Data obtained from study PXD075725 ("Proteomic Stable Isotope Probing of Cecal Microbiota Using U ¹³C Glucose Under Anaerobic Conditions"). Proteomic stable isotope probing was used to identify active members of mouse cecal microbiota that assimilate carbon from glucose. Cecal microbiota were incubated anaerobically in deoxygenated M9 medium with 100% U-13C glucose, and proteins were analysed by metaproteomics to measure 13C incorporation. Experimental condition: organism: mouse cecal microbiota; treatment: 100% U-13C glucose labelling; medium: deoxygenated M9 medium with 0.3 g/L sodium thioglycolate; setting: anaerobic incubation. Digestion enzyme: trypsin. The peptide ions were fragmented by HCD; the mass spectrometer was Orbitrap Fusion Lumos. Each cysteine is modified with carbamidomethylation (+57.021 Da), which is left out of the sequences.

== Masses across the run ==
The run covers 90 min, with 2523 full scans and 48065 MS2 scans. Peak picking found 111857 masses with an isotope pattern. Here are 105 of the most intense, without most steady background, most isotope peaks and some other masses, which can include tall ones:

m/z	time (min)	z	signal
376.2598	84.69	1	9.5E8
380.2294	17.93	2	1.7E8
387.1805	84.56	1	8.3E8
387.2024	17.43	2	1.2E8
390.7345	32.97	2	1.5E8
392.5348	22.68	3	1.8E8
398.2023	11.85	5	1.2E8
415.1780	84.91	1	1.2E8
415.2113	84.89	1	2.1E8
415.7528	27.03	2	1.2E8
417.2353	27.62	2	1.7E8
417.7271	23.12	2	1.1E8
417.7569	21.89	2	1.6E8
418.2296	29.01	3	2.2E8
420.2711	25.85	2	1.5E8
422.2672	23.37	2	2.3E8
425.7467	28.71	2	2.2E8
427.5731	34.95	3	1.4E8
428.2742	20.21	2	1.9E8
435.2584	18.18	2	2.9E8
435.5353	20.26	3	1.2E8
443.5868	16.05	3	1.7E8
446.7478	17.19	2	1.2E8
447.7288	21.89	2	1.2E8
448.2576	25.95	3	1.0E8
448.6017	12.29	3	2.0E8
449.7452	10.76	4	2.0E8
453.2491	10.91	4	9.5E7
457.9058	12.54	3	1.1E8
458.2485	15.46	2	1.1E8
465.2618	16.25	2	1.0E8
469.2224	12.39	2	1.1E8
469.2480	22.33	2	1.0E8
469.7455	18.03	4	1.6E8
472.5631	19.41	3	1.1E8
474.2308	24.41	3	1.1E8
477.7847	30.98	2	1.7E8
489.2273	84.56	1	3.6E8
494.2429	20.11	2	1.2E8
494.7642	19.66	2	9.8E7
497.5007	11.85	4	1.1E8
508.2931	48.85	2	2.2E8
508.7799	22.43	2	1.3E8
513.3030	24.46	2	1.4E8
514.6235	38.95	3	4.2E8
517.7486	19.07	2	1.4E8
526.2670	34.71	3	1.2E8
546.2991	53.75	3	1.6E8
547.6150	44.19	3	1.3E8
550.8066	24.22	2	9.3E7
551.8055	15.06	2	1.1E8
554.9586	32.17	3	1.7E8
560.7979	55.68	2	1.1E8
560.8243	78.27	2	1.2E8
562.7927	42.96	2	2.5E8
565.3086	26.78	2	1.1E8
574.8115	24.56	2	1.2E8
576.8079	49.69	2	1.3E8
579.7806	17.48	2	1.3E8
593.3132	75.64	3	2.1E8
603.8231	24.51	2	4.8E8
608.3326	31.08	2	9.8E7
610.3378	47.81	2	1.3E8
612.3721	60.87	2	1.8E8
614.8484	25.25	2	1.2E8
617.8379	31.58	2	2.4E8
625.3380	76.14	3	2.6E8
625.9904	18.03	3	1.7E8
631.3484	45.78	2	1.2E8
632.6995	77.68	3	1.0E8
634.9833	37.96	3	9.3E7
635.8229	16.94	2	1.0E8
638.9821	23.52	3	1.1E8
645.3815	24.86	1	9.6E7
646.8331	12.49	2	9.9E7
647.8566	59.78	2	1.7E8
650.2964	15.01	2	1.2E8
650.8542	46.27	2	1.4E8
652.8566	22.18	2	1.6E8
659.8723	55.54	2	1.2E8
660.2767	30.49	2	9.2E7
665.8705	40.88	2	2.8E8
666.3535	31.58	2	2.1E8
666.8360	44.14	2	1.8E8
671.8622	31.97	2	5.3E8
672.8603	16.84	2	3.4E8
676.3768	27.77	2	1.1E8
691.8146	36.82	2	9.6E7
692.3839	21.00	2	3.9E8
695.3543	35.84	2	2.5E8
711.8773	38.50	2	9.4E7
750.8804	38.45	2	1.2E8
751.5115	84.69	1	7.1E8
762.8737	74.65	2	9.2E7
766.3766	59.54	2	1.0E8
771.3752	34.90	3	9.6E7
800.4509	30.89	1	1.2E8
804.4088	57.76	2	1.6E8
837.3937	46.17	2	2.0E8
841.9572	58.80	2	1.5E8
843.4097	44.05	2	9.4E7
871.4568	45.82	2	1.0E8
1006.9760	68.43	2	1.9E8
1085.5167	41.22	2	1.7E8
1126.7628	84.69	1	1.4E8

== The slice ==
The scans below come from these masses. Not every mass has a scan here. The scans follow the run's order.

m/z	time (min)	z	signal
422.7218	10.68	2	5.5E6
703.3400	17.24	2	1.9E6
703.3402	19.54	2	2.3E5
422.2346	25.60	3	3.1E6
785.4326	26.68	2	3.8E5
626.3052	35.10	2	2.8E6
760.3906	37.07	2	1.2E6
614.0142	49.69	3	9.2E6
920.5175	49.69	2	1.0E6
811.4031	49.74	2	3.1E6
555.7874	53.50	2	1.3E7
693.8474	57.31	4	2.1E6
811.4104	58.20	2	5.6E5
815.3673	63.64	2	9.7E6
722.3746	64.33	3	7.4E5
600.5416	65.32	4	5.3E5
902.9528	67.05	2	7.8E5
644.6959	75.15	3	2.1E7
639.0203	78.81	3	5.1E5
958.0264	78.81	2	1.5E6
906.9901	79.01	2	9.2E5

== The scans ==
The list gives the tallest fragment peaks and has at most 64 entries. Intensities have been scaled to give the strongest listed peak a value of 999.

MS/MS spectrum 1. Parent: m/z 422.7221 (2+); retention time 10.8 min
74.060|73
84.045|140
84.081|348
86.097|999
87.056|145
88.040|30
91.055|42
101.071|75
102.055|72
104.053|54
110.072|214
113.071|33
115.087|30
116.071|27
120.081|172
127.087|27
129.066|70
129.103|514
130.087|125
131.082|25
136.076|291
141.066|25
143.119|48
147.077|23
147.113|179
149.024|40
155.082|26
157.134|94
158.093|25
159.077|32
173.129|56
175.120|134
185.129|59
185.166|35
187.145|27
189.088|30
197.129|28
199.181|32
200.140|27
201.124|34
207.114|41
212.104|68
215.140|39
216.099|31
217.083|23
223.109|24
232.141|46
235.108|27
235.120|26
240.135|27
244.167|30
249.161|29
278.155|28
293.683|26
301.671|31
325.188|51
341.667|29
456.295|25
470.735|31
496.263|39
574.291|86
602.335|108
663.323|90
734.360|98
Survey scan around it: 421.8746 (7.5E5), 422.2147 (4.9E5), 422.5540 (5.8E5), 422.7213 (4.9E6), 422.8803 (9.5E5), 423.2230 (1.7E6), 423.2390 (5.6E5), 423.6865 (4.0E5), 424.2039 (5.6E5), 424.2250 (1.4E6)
Peak identities:
y1 +K	147.113
y2 +M	278.155
y5 +PNI	602.335
y5²⁺	301.671
b2 +AG	129.066
y1-H2O	129.103
y1-NH3	130.087
a2	101.071
internal PNI	325.188
immonium K-NH3	84.081
immonium L/I	86.097
immonium N	87.056
immonium M	104.053
Putative IDs:
- AGNPNIMK | tentative

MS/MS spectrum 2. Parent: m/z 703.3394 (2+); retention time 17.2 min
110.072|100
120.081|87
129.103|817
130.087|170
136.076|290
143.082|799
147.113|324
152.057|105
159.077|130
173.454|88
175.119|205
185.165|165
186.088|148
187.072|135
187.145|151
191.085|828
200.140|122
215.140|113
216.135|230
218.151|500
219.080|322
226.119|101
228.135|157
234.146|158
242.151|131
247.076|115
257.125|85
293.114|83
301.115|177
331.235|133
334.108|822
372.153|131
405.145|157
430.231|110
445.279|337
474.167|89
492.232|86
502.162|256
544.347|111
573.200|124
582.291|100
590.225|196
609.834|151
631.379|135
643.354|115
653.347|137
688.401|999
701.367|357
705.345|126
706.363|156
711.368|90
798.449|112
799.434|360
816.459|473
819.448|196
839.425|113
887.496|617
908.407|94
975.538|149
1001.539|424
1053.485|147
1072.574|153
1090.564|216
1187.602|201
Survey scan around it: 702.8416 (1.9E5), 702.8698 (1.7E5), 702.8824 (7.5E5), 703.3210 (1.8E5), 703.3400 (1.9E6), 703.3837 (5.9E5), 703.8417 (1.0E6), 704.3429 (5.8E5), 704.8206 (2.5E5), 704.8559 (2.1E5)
Peak identities:
y1 +K	147.113
y2 +A	218.151
y3 +I	331.235
y4 +N	445.279
y5 +V	544.347
y6 +S	631.379
y7 +G	688.401
y8 +Q	816.459
y9 +A	887.496
y10 +N	1001.539
y11 +A	1072.574
y12 +D	1187.602
b2 +SM	219.080
b3 +D	334.108
b4 +A	405.145
b6 +NA	590.225
y1-H2O	129.103
y1-NH3	130.087
y2-H2O	200.140
y8-H2O	798.449
y8-NH3	799.434
b5-NH3	502.162
b6-NH3	573.200
a2	191.085
internal DA-CO	159.077
internal AN	186.088
internal DA	187.072
internal NI	228.135
internal MD	247.076
internal ANA	257.125
internal DAN	301.115
internal DANA	372.153
Putative IDs:
- SMDANAQGSVNIAK | confident

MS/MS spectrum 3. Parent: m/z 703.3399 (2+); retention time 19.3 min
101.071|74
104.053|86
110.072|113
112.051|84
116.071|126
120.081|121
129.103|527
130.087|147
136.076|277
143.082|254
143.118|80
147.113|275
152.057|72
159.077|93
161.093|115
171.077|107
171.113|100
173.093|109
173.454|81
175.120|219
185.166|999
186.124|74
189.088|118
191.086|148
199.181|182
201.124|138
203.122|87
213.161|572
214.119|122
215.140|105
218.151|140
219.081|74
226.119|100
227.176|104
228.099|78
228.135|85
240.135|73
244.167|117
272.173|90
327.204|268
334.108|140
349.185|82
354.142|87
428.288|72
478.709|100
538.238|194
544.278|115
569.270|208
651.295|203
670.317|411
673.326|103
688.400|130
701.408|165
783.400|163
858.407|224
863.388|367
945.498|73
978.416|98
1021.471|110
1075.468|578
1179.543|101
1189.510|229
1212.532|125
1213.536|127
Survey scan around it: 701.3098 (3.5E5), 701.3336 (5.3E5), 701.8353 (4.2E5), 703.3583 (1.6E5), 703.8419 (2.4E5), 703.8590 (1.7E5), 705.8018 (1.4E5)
Same precursor as scan 2, but 2 min later. The peaks in common include scan 2's b2, b3, y1, y2 and y7.
Peak identities:
y1 +K	147.113
y2 +A	218.151
y7	688.400
b2 +SM	219.081
b3 +D	334.108
y1-H2O	129.103
y1-NH3	130.087
y2-NH3	201.124
a2	191.086
immonium Q	101.071
immonium M	104.053
Putative IDs:
- SMDANAQGSVNIAK | fairly confident

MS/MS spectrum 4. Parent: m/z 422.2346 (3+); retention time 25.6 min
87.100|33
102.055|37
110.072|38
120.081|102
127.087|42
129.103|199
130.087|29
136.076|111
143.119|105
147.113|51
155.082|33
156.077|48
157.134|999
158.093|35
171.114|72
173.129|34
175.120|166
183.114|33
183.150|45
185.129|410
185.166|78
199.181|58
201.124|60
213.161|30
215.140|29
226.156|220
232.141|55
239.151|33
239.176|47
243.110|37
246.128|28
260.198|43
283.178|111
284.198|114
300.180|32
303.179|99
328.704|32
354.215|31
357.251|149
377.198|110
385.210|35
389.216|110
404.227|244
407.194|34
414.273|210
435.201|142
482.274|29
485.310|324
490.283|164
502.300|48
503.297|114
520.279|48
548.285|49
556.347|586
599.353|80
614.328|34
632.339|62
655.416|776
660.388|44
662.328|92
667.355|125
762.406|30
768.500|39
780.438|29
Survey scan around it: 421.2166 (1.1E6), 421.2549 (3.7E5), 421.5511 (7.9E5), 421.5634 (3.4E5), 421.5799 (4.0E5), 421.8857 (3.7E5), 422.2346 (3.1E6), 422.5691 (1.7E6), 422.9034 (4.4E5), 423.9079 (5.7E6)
Peak identities:
y1 +R	175.120
y2 +G	232.141
y3 +A	303.179
y4 +T	404.227
y5 +V	503.297
y6 +E	632.339
b3 +YKD	407.194
b4 +I	520.279
b6 +LE	762.406
y1-NH3	158.093
y6-H2O	614.328
immonium E	102.055
immonium Y	136.076
Putative IDs:
- YKDILEVTAGR | fairly confident

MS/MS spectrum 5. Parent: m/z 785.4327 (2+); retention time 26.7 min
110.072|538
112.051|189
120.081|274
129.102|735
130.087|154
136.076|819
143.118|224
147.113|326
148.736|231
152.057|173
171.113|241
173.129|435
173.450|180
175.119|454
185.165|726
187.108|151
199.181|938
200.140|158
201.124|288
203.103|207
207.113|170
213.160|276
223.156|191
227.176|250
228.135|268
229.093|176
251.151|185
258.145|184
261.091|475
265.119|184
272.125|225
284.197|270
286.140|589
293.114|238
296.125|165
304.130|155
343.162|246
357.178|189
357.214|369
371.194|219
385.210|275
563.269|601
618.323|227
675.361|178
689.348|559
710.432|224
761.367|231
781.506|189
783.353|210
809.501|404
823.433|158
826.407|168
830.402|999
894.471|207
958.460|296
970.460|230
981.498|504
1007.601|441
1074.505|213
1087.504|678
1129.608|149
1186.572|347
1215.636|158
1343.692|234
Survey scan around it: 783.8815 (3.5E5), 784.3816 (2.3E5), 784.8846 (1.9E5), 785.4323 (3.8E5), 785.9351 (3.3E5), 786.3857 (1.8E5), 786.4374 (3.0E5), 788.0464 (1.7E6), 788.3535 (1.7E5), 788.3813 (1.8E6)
Peak identities:
y6	563.269
y8 +PT	761.367
y12	1215.636
y14 +GA	1343.692
b2 +LI	227.176
b3 +G	284.197
b7	710.432
b8 +V	809.501
b10 +PT	1007.601
y2-H2O	203.103
a2	199.181
a8	781.506
Putative IDs:
- LIGAAQRVPTPTGSTT | leaning

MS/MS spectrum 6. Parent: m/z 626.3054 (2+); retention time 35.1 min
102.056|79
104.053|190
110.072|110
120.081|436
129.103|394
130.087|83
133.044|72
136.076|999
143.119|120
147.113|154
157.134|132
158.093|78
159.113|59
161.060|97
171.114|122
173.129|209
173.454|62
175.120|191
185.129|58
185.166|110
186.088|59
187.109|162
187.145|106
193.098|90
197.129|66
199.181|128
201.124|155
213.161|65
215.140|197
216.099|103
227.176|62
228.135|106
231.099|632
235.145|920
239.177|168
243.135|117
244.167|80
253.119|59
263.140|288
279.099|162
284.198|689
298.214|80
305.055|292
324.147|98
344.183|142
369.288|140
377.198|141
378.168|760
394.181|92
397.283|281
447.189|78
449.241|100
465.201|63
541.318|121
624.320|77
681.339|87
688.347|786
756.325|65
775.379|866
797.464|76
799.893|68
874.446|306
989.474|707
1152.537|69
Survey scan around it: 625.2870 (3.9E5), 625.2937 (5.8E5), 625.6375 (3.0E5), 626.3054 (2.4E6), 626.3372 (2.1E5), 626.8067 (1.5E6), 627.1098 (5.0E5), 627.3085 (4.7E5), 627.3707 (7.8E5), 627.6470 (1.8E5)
Peak identities:
y1 +R	175.120
y3 +MA	377.198
y6 +PVD	688.347
y7 +S	775.379
y8 +V	874.446
y9 +D	989.474
y10 +Y	1152.537
b2 +VY	263.140
b3 +D	378.168
y1-NH3	158.093
a2	235.145
internal VS-CO	159.113
internal VS	187.109
internal PV	197.129
internal YD	279.099
internal YDVS	465.201
immonium M	104.053
immonium Y	136.076
Putative IDs:
- VYDVSPVDMAR | confident

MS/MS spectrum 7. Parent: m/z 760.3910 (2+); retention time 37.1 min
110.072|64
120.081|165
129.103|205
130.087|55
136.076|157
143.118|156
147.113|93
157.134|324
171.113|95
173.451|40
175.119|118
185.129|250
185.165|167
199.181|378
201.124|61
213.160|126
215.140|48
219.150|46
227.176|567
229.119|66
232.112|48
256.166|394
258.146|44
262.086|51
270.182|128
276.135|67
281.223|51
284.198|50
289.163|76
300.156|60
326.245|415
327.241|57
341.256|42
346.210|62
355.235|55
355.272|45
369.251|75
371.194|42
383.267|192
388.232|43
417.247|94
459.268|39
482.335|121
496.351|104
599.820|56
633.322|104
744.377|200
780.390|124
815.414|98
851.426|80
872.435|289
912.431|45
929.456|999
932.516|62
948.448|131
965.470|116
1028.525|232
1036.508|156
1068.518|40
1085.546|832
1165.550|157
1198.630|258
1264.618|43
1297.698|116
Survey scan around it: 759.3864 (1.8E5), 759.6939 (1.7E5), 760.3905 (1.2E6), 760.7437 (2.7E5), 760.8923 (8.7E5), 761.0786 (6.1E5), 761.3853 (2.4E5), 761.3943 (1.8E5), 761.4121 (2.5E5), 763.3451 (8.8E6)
Peak identities:
y1 +K	147.113
y3 +AQ	346.210
y4 +A	417.247
y6 +SE	633.322
y7 +F	780.390
y8 +A	851.426
y9 +N	965.470
y10 +A	1036.508
y11 +E	1165.550
y12 +V	1264.618
b2 +AI	185.129
b3 +A	256.166
b4 +V	355.235
y1-H2O	129.103
y1-NH3	130.087
y2-NH3	258.146
y9-NH3	948.448
a2	157.134
a4	327.241
internal IAV	284.198
internal AVE	300.156
internal AVEA	371.194
immonium F	120.081
Putative IDs:
- AIAVEANAFSEAAQK | confident

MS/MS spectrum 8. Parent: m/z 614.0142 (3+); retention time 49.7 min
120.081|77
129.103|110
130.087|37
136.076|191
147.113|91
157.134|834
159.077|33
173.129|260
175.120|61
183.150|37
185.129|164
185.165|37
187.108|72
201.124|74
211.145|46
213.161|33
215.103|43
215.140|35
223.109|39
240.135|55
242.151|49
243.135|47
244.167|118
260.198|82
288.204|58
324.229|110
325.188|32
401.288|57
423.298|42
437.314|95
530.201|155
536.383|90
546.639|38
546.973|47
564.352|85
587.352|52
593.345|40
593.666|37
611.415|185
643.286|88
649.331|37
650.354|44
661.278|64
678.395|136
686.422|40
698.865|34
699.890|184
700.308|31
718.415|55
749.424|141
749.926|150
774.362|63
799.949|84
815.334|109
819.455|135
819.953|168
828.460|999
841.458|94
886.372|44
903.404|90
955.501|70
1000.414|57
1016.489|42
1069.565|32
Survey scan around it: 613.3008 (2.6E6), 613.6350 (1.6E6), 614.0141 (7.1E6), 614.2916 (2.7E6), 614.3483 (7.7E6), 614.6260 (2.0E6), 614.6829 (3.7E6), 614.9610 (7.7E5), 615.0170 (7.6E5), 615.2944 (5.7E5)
Peak identities:
y1 +K	147.113
y2 +L	260.198
y5 +NNV	587.352
y6 +V	686.422
y11²⁺	650.354
y12²⁺ +V	699.890
y13²⁺ +V	749.424
y14²⁺ +T	799.949
y15²⁺ +G	828.460
b2 +AI	185.129
b3 +G	242.151
y1-H2O	129.103
y1-NH3	130.087
y15-H2O²⁺	819.455
y15-NH3²⁺	819.953
b4-H2O	325.188
a2	157.134
internal GT	159.077
internal TV-CO	173.129
internal LV-CO	185.165
internal VD-CO	187.108
internal TV	201.124
internal LV	213.161
internal VD	215.103
y13²⁺+i	749.926
Putative IDs:
- AIGTVVDRDNLVNNVLK | confident
Likely also present: HGDYGLGDANYNYILR/3 at m/z 614.29, with y1 175.120, y2 288.204, y3 401.288, b5 530.201, y4 564.352, b6 643.286, y5 678.395, b7 700.308, b8 815.334, y6 841.458, b9 886.372, y7 955.501, b10 1000.414

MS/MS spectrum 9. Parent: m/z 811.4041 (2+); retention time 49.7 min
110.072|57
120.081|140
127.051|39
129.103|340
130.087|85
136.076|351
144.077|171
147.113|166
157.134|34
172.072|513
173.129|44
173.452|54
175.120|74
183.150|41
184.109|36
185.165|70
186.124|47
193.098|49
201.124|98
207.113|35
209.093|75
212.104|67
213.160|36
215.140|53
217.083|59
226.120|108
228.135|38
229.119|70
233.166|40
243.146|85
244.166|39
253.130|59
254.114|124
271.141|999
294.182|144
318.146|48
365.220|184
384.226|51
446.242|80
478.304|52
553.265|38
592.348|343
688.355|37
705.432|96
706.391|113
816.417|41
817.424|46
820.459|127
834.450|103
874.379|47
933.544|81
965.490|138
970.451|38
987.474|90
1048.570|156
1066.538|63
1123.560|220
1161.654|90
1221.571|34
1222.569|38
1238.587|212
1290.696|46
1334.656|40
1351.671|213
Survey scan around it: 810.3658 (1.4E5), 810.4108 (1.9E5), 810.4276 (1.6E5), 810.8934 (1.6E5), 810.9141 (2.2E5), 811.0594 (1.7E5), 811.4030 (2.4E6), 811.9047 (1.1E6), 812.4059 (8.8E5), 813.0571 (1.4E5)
Peak identities:
y1 +K	147.113
y2 +F	294.182
y3 +A	365.220
y4 +I	478.304
y5 +N	592.348
y6 +N	706.391
y7 +Q	834.450
y8 +M	965.490
y9 +T	1066.538
y10 +G	1123.560
y11 +D	1238.587
y12 +L	1351.671
b2 +NG	172.072
b3 +V	271.141
b4 +L	384.226
y1-H2O	129.103
y1-NH3	130.087
y7-NH3	817.424
y11-NH3	1221.571
y12-NH3	1334.656
b3-H2O	253.130
b3-NH3	254.114
a2	144.077
a3	243.146
internal VL-CO	185.165
internal LD-CO	201.124
internal VL	213.160
internal NI	228.135
internal LD	229.119
internal NIAF	446.242
immonium F	120.081
y11-NH3+i	1222.569
Putative IDs:
- NGVLDGTMQNNIAFK | confident

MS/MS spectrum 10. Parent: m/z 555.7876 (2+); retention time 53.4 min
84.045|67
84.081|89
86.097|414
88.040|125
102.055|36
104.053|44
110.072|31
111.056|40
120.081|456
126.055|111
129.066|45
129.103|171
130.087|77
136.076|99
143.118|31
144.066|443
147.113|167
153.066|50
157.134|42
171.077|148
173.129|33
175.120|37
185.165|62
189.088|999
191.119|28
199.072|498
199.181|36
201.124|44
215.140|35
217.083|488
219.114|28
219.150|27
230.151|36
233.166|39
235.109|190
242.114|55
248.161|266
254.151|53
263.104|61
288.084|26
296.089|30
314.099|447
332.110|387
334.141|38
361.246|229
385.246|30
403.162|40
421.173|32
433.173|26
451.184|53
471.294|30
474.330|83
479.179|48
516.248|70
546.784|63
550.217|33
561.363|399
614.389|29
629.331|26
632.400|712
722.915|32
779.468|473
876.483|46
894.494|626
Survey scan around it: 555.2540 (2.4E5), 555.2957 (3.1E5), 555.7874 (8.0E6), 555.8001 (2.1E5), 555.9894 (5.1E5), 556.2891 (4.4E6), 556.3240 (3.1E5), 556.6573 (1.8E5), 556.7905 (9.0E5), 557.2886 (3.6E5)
Peak identities:
y1 +K	147.113
y2 +T	248.161
y3 +L	361.246
y4 +I	474.330
y5 +S	561.363
y6 +A	632.400
y7 +F	779.468
y8 +D	894.494
b2 +DT	217.083
b3 +D	332.110
b4 +F	479.179
b5 +A	550.217
y1-H2O	129.103
y1-NH3	130.087
y2-H2O	230.151
y6-H2O	614.389
y8-H2O	876.483
b2-H2O	199.072
b3-H2O	314.099
a1	88.040
a2	189.088
a4	451.184
parent-H2O²⁺	546.784
internal SI-CO	173.129
internal FA-CO	191.119
internal SI	201.124
internal LT	215.140
internal FA	219.114
internal DF-CO	235.109
internal DF	263.104
internal DFA	334.141
internal ASIL	385.246
internal DFAS	421.173
immonium K-NH3	84.081
immonium L/I	86.097
immonium F	120.081
Putative IDs:
- DTDFASILTK | confident

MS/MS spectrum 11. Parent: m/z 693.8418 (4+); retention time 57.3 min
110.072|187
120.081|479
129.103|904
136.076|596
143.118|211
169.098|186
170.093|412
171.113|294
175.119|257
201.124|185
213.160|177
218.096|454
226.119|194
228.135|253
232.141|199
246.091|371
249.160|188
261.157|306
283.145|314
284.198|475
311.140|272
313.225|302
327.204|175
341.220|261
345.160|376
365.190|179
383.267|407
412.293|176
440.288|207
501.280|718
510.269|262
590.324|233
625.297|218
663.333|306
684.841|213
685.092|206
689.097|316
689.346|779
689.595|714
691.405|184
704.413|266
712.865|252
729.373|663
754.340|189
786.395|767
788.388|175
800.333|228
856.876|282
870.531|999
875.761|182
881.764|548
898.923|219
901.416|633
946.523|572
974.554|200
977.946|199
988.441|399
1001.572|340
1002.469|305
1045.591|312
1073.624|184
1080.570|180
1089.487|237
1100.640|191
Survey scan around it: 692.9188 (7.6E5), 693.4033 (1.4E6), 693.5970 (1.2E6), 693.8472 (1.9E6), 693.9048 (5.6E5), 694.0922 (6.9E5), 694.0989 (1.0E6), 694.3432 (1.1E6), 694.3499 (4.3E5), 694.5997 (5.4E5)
Peak identities:
y1 +R	175.119
y4 +AYT	510.269
y5 +D	625.297
y6 +E	754.340
y8 +SF	988.441
y9 +T	1089.487
y13²⁺	800.333
y14²⁺ +L	856.876
b6	704.413
parent-H2O⁴⁺	689.346
parent-NH3⁴⁺	689.595
immonium H	110.072
immonium F	120.081
immonium Y	136.076
Putative IDs:
- KPAIFFIN[Deamidated]KLDEEHTSFEDAYTR | leaning
- KPAIFFINKLDEEHTSFEDAYTR picked at isotope +1 | doubtful
A deamidated peptide is hard to tell from a heavier isotope of the unmodified one.

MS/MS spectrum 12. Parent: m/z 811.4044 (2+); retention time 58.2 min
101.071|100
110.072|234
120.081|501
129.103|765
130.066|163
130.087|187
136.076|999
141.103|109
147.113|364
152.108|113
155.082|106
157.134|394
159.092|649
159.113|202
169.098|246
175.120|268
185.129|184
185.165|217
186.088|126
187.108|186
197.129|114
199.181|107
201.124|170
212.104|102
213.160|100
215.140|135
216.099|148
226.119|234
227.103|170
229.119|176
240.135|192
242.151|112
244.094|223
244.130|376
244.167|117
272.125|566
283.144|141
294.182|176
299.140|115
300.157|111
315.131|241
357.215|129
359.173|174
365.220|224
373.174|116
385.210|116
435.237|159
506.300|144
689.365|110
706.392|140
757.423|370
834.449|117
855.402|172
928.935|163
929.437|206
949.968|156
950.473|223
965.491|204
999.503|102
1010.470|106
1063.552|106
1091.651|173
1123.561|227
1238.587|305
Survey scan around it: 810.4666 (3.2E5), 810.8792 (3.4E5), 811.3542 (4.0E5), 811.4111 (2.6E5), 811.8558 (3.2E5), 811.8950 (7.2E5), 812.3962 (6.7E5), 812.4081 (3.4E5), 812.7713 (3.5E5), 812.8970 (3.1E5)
Same precursor as scan 9, but 8 min later. The peaks in common include scan 9's y1, y2, y3, y6, y7, y8, y10 and y11.
Peak identities:
y1 +K	147.113
y2 +F	294.182
y3 +A	365.220
y6 +NNI	706.392
y7 +Q	834.449
y8 +M	965.491
y10 +GT	1123.561
y11 +D	1238.587
y1-H2O	129.103
y1-NH3	130.087
y6-NH3	689.365
immonium Q	101.071
immonium F	120.081
Putative IDs:
- NGVLDGTMQNNIAFK | confident

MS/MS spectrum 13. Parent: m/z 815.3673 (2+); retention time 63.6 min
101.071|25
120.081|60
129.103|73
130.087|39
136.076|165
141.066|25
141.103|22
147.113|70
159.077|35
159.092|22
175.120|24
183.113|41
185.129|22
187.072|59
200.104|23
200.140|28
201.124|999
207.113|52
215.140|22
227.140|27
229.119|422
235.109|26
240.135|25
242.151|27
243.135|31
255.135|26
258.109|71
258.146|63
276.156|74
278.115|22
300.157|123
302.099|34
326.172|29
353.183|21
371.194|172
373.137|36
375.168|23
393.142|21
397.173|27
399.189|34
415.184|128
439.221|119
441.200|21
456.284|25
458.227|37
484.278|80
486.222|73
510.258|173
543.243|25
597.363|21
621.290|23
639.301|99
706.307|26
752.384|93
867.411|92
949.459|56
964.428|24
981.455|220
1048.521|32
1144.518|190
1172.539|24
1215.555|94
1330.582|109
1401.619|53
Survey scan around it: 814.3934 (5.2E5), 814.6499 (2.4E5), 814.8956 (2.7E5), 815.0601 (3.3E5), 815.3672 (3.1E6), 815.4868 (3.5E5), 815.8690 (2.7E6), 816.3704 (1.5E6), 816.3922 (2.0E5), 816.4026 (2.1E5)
Peak identities:
y1 +K	147.113
y2 +E	276.156
y3 +Y	439.221
y4 +A	510.258
y5 +E	639.301
y6 +L	752.384
y7 +D	867.411
y8 +N	981.455
y9 +Y	1144.518
y10 +A	1215.555
y11 +D	1330.582
y12 +A	1401.619
b2 +DL	229.119
b3 +A	300.157
b4 +D	415.184
b5 +A	486.222
y1-H2O	129.103
y1-NH3	130.087
y2-H2O	258.146
y5-H2O	621.290
y8-NH3	964.428
b4-H2O	397.173
a2	201.124
a5	458.227
internal AD-CO	159.077
internal LA	185.129
internal AD	187.072
internal AY-CO	207.113
internal LE-CO	215.140
internal AY	235.109
internal LE	243.135
internal ADA	258.109
internal YN	278.115
internal LADA	371.194
internal YND	393.142
immonium Y	136.076
Putative IDs:
- DLADAYNDLEAYEK | confident

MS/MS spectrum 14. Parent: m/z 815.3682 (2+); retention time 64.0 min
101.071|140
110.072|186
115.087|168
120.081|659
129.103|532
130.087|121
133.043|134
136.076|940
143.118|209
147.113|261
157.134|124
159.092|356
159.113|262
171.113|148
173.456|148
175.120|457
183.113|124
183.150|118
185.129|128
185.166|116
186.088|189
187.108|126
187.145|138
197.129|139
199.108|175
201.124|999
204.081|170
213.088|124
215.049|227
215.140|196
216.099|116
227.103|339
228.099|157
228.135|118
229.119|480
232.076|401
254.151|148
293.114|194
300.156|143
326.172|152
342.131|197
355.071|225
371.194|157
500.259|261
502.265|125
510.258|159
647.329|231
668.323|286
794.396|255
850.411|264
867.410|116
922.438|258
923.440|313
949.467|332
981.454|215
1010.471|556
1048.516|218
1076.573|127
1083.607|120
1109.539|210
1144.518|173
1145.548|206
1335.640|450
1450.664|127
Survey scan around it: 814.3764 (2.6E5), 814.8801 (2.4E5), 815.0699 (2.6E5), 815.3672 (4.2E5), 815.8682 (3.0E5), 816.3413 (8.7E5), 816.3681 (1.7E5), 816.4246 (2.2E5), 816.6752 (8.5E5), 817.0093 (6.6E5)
The same precursor as scan 13 and at about the same time. The peaks in common include that scan's b2, b3, y1, y4, y7, y8 and y9.
Peak identities:
y1 +K	147.113
y4 +AYE	510.258
y7 +DLE	867.410
y8 +N	981.454
y9 +Y	1144.518
b2 +DL	229.119
b3 +A	300.156
y1-H2O	129.103
y1-NH3	130.087
a2	201.124
internal LADA	371.194
immonium Y	136.076
Putative IDs:
- DLADAYNDLEAYEK | confident

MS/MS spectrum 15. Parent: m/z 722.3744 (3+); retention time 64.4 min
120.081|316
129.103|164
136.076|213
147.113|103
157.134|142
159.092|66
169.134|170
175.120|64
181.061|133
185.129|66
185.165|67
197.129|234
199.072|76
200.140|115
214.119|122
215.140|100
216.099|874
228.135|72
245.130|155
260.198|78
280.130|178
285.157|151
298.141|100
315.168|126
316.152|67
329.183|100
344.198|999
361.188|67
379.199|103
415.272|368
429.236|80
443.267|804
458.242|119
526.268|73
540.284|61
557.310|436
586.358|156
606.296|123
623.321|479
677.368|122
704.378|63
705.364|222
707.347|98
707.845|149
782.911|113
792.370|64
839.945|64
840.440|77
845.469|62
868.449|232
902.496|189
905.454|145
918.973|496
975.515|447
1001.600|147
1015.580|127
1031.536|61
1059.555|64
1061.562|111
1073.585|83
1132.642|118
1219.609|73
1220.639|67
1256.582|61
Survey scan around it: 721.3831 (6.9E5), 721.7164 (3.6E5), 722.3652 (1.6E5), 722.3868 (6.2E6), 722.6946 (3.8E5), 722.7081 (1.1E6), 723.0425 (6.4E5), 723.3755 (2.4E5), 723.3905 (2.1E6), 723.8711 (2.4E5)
Peak identities:
y1 +K	147.113
y2 +L	260.198
y14²⁺	782.911
y15²⁺ +N	839.945
y16²⁺ +G	868.449
y17²⁺ +T	918.973
y18²⁺ +I	975.515
b2 +SQ	216.099
b3 +I	329.183
y1-H2O	129.103
b2-NH3	199.072
internal AKD	315.168
immonium F	120.081
y15²⁺+i	840.440
Putative IDs:
- SQITGNFTTDEAKDLANVLK | fairly confident
Likely also present: VGGAQAIAAMAFGTESIPKVDK/3 at m/z 721.05, with b3 214.119, b4 285.157, y5 586.358, y10 1073.585

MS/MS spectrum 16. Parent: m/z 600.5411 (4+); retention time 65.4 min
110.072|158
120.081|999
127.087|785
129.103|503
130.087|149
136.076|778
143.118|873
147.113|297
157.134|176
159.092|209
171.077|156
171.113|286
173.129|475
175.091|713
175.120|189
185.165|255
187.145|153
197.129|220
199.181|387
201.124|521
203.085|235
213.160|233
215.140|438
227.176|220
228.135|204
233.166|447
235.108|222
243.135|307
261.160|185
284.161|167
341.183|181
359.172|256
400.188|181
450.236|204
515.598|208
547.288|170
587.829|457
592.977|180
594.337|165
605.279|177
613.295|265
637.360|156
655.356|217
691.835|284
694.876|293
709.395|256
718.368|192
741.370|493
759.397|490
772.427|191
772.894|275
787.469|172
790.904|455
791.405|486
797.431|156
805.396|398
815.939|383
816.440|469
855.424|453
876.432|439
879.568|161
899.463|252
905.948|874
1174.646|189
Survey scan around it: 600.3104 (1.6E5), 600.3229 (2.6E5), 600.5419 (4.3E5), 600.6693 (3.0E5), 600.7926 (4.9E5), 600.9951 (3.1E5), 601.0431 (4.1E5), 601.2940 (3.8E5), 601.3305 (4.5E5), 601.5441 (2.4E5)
Peak identities: no assignments
Putative IDs: unassigned

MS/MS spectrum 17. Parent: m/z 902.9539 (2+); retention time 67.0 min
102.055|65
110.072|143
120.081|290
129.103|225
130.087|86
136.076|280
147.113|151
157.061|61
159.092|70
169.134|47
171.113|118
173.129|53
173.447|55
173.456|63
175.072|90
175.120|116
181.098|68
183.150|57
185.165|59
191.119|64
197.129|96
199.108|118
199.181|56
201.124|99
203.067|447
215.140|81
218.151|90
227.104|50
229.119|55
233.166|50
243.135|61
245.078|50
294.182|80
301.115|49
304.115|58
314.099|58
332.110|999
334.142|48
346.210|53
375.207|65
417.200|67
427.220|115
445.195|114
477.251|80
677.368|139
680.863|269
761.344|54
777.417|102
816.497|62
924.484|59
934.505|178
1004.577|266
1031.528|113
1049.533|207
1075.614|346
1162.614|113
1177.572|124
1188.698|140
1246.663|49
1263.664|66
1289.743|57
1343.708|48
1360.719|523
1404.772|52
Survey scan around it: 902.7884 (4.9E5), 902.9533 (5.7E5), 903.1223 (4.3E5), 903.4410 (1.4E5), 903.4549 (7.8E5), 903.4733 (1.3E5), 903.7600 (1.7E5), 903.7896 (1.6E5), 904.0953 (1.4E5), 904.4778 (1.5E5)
Peak identities:
y1 +K	147.113
y2 +A	218.151
y3 +Q	346.210
y4 +M	477.251
y6 +SL	677.368
y9 +GSI	934.505
y10 +D	1049.533
y11 +L	1162.614
y12 +T	1263.664
y13 +P	1360.719
y13²⁺	680.863
b2 +SD	203.067
b3 +E	332.110
b4 +I	445.195
y1-H2O	129.103
y1-NH3	130.087
y2-NH3	201.124
y10-H2O	1031.528
b3-H2O	314.099
a2	175.072
a3	304.115
a4	417.200
internal PT-CO	171.113
internal PT-H2O	181.098
internal TL-H2O	197.129
internal PT	199.108
internal TL	215.140
internal LD	229.119
internal EI	243.135
internal DE	245.078
internal PTLD	427.220
immonium E	102.055
Putative IDs:
- SDEIPTLDGSISLMQAK | confident

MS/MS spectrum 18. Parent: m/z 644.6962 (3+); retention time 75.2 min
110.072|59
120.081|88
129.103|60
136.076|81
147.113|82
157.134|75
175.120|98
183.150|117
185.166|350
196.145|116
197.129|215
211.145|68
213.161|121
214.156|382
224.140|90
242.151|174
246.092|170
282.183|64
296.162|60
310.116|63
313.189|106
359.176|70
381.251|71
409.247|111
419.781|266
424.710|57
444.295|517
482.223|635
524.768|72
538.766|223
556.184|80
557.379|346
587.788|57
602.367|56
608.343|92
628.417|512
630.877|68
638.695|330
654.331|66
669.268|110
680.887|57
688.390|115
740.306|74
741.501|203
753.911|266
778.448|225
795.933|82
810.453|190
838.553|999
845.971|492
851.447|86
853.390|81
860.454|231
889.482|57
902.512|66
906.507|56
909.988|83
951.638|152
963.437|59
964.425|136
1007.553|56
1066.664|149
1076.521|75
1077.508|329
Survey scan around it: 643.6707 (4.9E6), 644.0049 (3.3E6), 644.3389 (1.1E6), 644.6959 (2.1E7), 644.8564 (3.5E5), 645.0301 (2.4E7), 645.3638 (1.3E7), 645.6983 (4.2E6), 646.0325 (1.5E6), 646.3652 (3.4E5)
Peak identities:
y1 +R	175.120
y4 +GVI	444.295
y5 +L	557.379
y6 +A	628.417
y7 +L	741.501
y8 +P	838.553
y8²⁺	419.781
y9 +L	951.638
y10 +D	1066.664
y11²⁺ +H	602.367
y12²⁺ +G	630.877
y13²⁺ +D	688.390
y14²⁺ +M	753.911
y15²⁺ +L	810.453
y16²⁺ +A	845.971
y17²⁺ +L	902.512
b2 +QL	242.151
b3 +A	313.189
b2-H2O	224.140
b3-NH3	296.162
b4-NH3	409.247
b6-H2O	654.331
b8-H2O²⁺	424.710
b9-H2O	963.437
b9-NH3	964.425
b9-H2O²⁺	482.223
b10-H2O	1076.521
b10-NH3	1077.508
b10-H2O²⁺	538.766
b11-NH3²⁺	587.788
a2	214.156
parent-H2O³⁺	638.695
internal LP-CO	183.150
internal VI-CO	185.166
internal LP	211.145
internal VI	213.161
internal PLA	282.183
internal DGH	310.116
immonium H	110.072
Putative IDs:
- QLALMDGHDLPLALGVIR | confident

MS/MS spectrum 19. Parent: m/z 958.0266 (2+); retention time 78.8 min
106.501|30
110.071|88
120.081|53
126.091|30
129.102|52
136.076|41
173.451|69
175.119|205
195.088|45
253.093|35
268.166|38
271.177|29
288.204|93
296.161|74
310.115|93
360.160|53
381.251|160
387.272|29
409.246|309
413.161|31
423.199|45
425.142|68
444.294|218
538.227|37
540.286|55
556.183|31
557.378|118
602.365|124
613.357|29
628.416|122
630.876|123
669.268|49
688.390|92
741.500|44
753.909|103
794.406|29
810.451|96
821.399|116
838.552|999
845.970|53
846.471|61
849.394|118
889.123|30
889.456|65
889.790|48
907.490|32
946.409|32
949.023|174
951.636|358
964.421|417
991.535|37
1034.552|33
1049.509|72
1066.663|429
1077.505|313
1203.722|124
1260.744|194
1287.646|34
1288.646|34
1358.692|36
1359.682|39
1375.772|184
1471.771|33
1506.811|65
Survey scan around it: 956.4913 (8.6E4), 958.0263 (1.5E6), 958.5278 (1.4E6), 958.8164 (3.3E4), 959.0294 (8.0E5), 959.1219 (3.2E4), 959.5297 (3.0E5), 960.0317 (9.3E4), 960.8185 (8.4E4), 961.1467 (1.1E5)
Relative to scan 18, this peptide measures about 17.03 Da lighter. Recurring here: scan 18's y9, y10, y11²⁺, y12²⁺, y13²⁺, y14²⁺, y15²⁺ and y16²⁺. Shifted by that mass: scan 18's b3 to 296.161.
Peak identities:
y1 +R	175.119
y2 +I	288.204
y3 +V	387.272
y4 +G	444.294
y5 +L	557.378
y6 +A	628.416
y7 +L	741.500
y8 +P	838.552
y9 +L	951.636
y10 +D	1066.663
y11 +H	1203.722
y11²⁺	602.365
y12 +G	1260.744
y12²⁺	630.876
y13 +D	1375.772
y13²⁺	688.390
y14 +M	1506.811
y14²⁺	753.909
y15²⁺ +L	810.451
y16²⁺ +A	845.970
b3 +[Gln->pyro-Glu]-QLA	296.161
b4 +L	409.246
b5 +M	540.286
b8 +DGH	849.394
b9 +D	964.421
b10 +L	1077.505
b12 +PL	1287.646
b14 +AL	1471.771
y2-NH3	271.177
b9-H2O	946.409
a3	268.166
a4	381.251
a8	821.399
a10	1049.509
parent-H2O²⁺	949.023
internal GH	195.088
internal HD	253.093
internal DGH	310.115
internal LMD	360.160
internal GHDL	423.199
internal DGHD	425.142
immonium H	110.071
y16²⁺+i	846.471
b12+i	1288.646
Putative IDs:
- [Gln->pyro-Glu]-QLALMDGHDLPLALGVIR | confident

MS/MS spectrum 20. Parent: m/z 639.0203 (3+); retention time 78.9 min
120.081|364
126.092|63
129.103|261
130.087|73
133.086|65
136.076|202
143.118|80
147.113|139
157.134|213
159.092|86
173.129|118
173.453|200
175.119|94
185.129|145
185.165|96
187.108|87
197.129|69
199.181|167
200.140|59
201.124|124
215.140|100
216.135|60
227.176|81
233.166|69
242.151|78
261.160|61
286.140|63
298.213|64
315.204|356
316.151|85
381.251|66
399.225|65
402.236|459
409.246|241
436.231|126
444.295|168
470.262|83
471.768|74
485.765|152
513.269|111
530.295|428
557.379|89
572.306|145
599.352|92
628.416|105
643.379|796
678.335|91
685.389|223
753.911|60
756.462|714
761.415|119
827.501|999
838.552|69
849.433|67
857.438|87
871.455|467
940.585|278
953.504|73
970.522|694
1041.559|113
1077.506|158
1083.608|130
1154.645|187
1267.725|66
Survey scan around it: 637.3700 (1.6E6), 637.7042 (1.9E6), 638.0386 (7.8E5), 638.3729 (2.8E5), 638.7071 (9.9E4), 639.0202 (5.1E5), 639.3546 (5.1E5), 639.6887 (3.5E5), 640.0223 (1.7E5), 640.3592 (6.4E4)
The same neutral mass as scan 19, in a different charge state and at about the same time. Shared peaks include that scan's b4, b10, y1, y4, y5, y6, y8 and y14²⁺.
Peak identities:
y1 +R	175.119
y4 +GVI	444.295
y5 +L	557.379
y6 +A	628.416
y8 +PL	838.552
y14²⁺	753.911
b4	409.246
b10	1077.506
a2	197.129
a4	381.251
Putative IDs:
- [Gln->pyro-Glu]-QLALMDGHDLPLALGVIR | fairly confident

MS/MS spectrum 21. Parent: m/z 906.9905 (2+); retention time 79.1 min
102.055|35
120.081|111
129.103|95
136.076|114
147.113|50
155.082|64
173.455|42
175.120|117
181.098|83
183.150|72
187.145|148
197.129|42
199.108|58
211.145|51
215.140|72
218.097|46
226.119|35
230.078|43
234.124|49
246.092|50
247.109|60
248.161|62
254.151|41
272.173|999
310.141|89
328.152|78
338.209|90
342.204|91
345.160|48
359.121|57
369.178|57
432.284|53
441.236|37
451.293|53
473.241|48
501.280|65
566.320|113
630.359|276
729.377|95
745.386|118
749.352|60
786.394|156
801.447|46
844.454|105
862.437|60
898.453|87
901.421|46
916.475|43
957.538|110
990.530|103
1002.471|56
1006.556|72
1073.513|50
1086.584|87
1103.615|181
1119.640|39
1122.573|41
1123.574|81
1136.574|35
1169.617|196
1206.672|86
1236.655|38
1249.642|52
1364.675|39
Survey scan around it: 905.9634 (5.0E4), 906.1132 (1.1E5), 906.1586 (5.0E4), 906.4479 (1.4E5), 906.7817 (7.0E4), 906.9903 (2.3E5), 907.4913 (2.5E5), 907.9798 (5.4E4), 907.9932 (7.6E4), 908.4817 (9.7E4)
Peak identities:
y1 +K	147.113
y2 +T	248.161
y4 +IA	432.284
y9	1006.556
y10 +L	1119.640
y11 +S	1206.672
y1-H2O	129.103
b2-H2O	247.109
b13-NH3	1364.675
immonium E	102.055
immonium F	120.081
immonium Y	136.076
Putative IDs:
- YTASALSLANLFEIATK | fairly confident
Likely also present: NMVTGAAQMDGAIIVVAATDGPMPQTR/3 at m/z 905.78, with y1 175.120, b2 246.092, b3 345.160, y4 501.280, y6 729.377, y7 786.394, y8 901.421, y9 1002.471, y10 1073.513

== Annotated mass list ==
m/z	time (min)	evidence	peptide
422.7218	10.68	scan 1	AGNPNIMK (uncertain)
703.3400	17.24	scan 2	SMDANAQGSVNIAK
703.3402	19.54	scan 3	SMDANAQGSVNIAK
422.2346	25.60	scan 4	YKDILEVTAGR
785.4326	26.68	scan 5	LIGAAQRVPTPTGSTT (uncertain)
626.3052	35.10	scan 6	VYDVSPVDMAR
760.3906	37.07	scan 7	AIAVEANAFSEAAQK
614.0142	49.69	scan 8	AIGTVVDRDNLVNNVLK
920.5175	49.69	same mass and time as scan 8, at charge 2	AIGTVVDRDNLVNNVLK
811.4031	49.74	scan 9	NGVLDGTMQNNIAFK
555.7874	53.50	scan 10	DTDFASILTK
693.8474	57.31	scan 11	KPAIFFIN[Deamidated]KLDEEHTSFEDAYTR (uncertain)
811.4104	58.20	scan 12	NGVLDGTMQNNIAFK
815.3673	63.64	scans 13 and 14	DLADAYNDLEAYEK
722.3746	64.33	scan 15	SQITGNFTTDEAKDLANVLK
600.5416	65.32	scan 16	unknown
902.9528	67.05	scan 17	SDEIPTLDGSISLMQAK
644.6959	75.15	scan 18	QLALMDGHDLPLALGVIR
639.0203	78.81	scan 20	[Gln->pyro-Glu]-QLALMDGHDLPLALGVIR
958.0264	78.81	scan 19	[Gln->pyro-Glu]-QLALMDGHDLPLALGVIR
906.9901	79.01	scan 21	YTASALSLANLFEIATK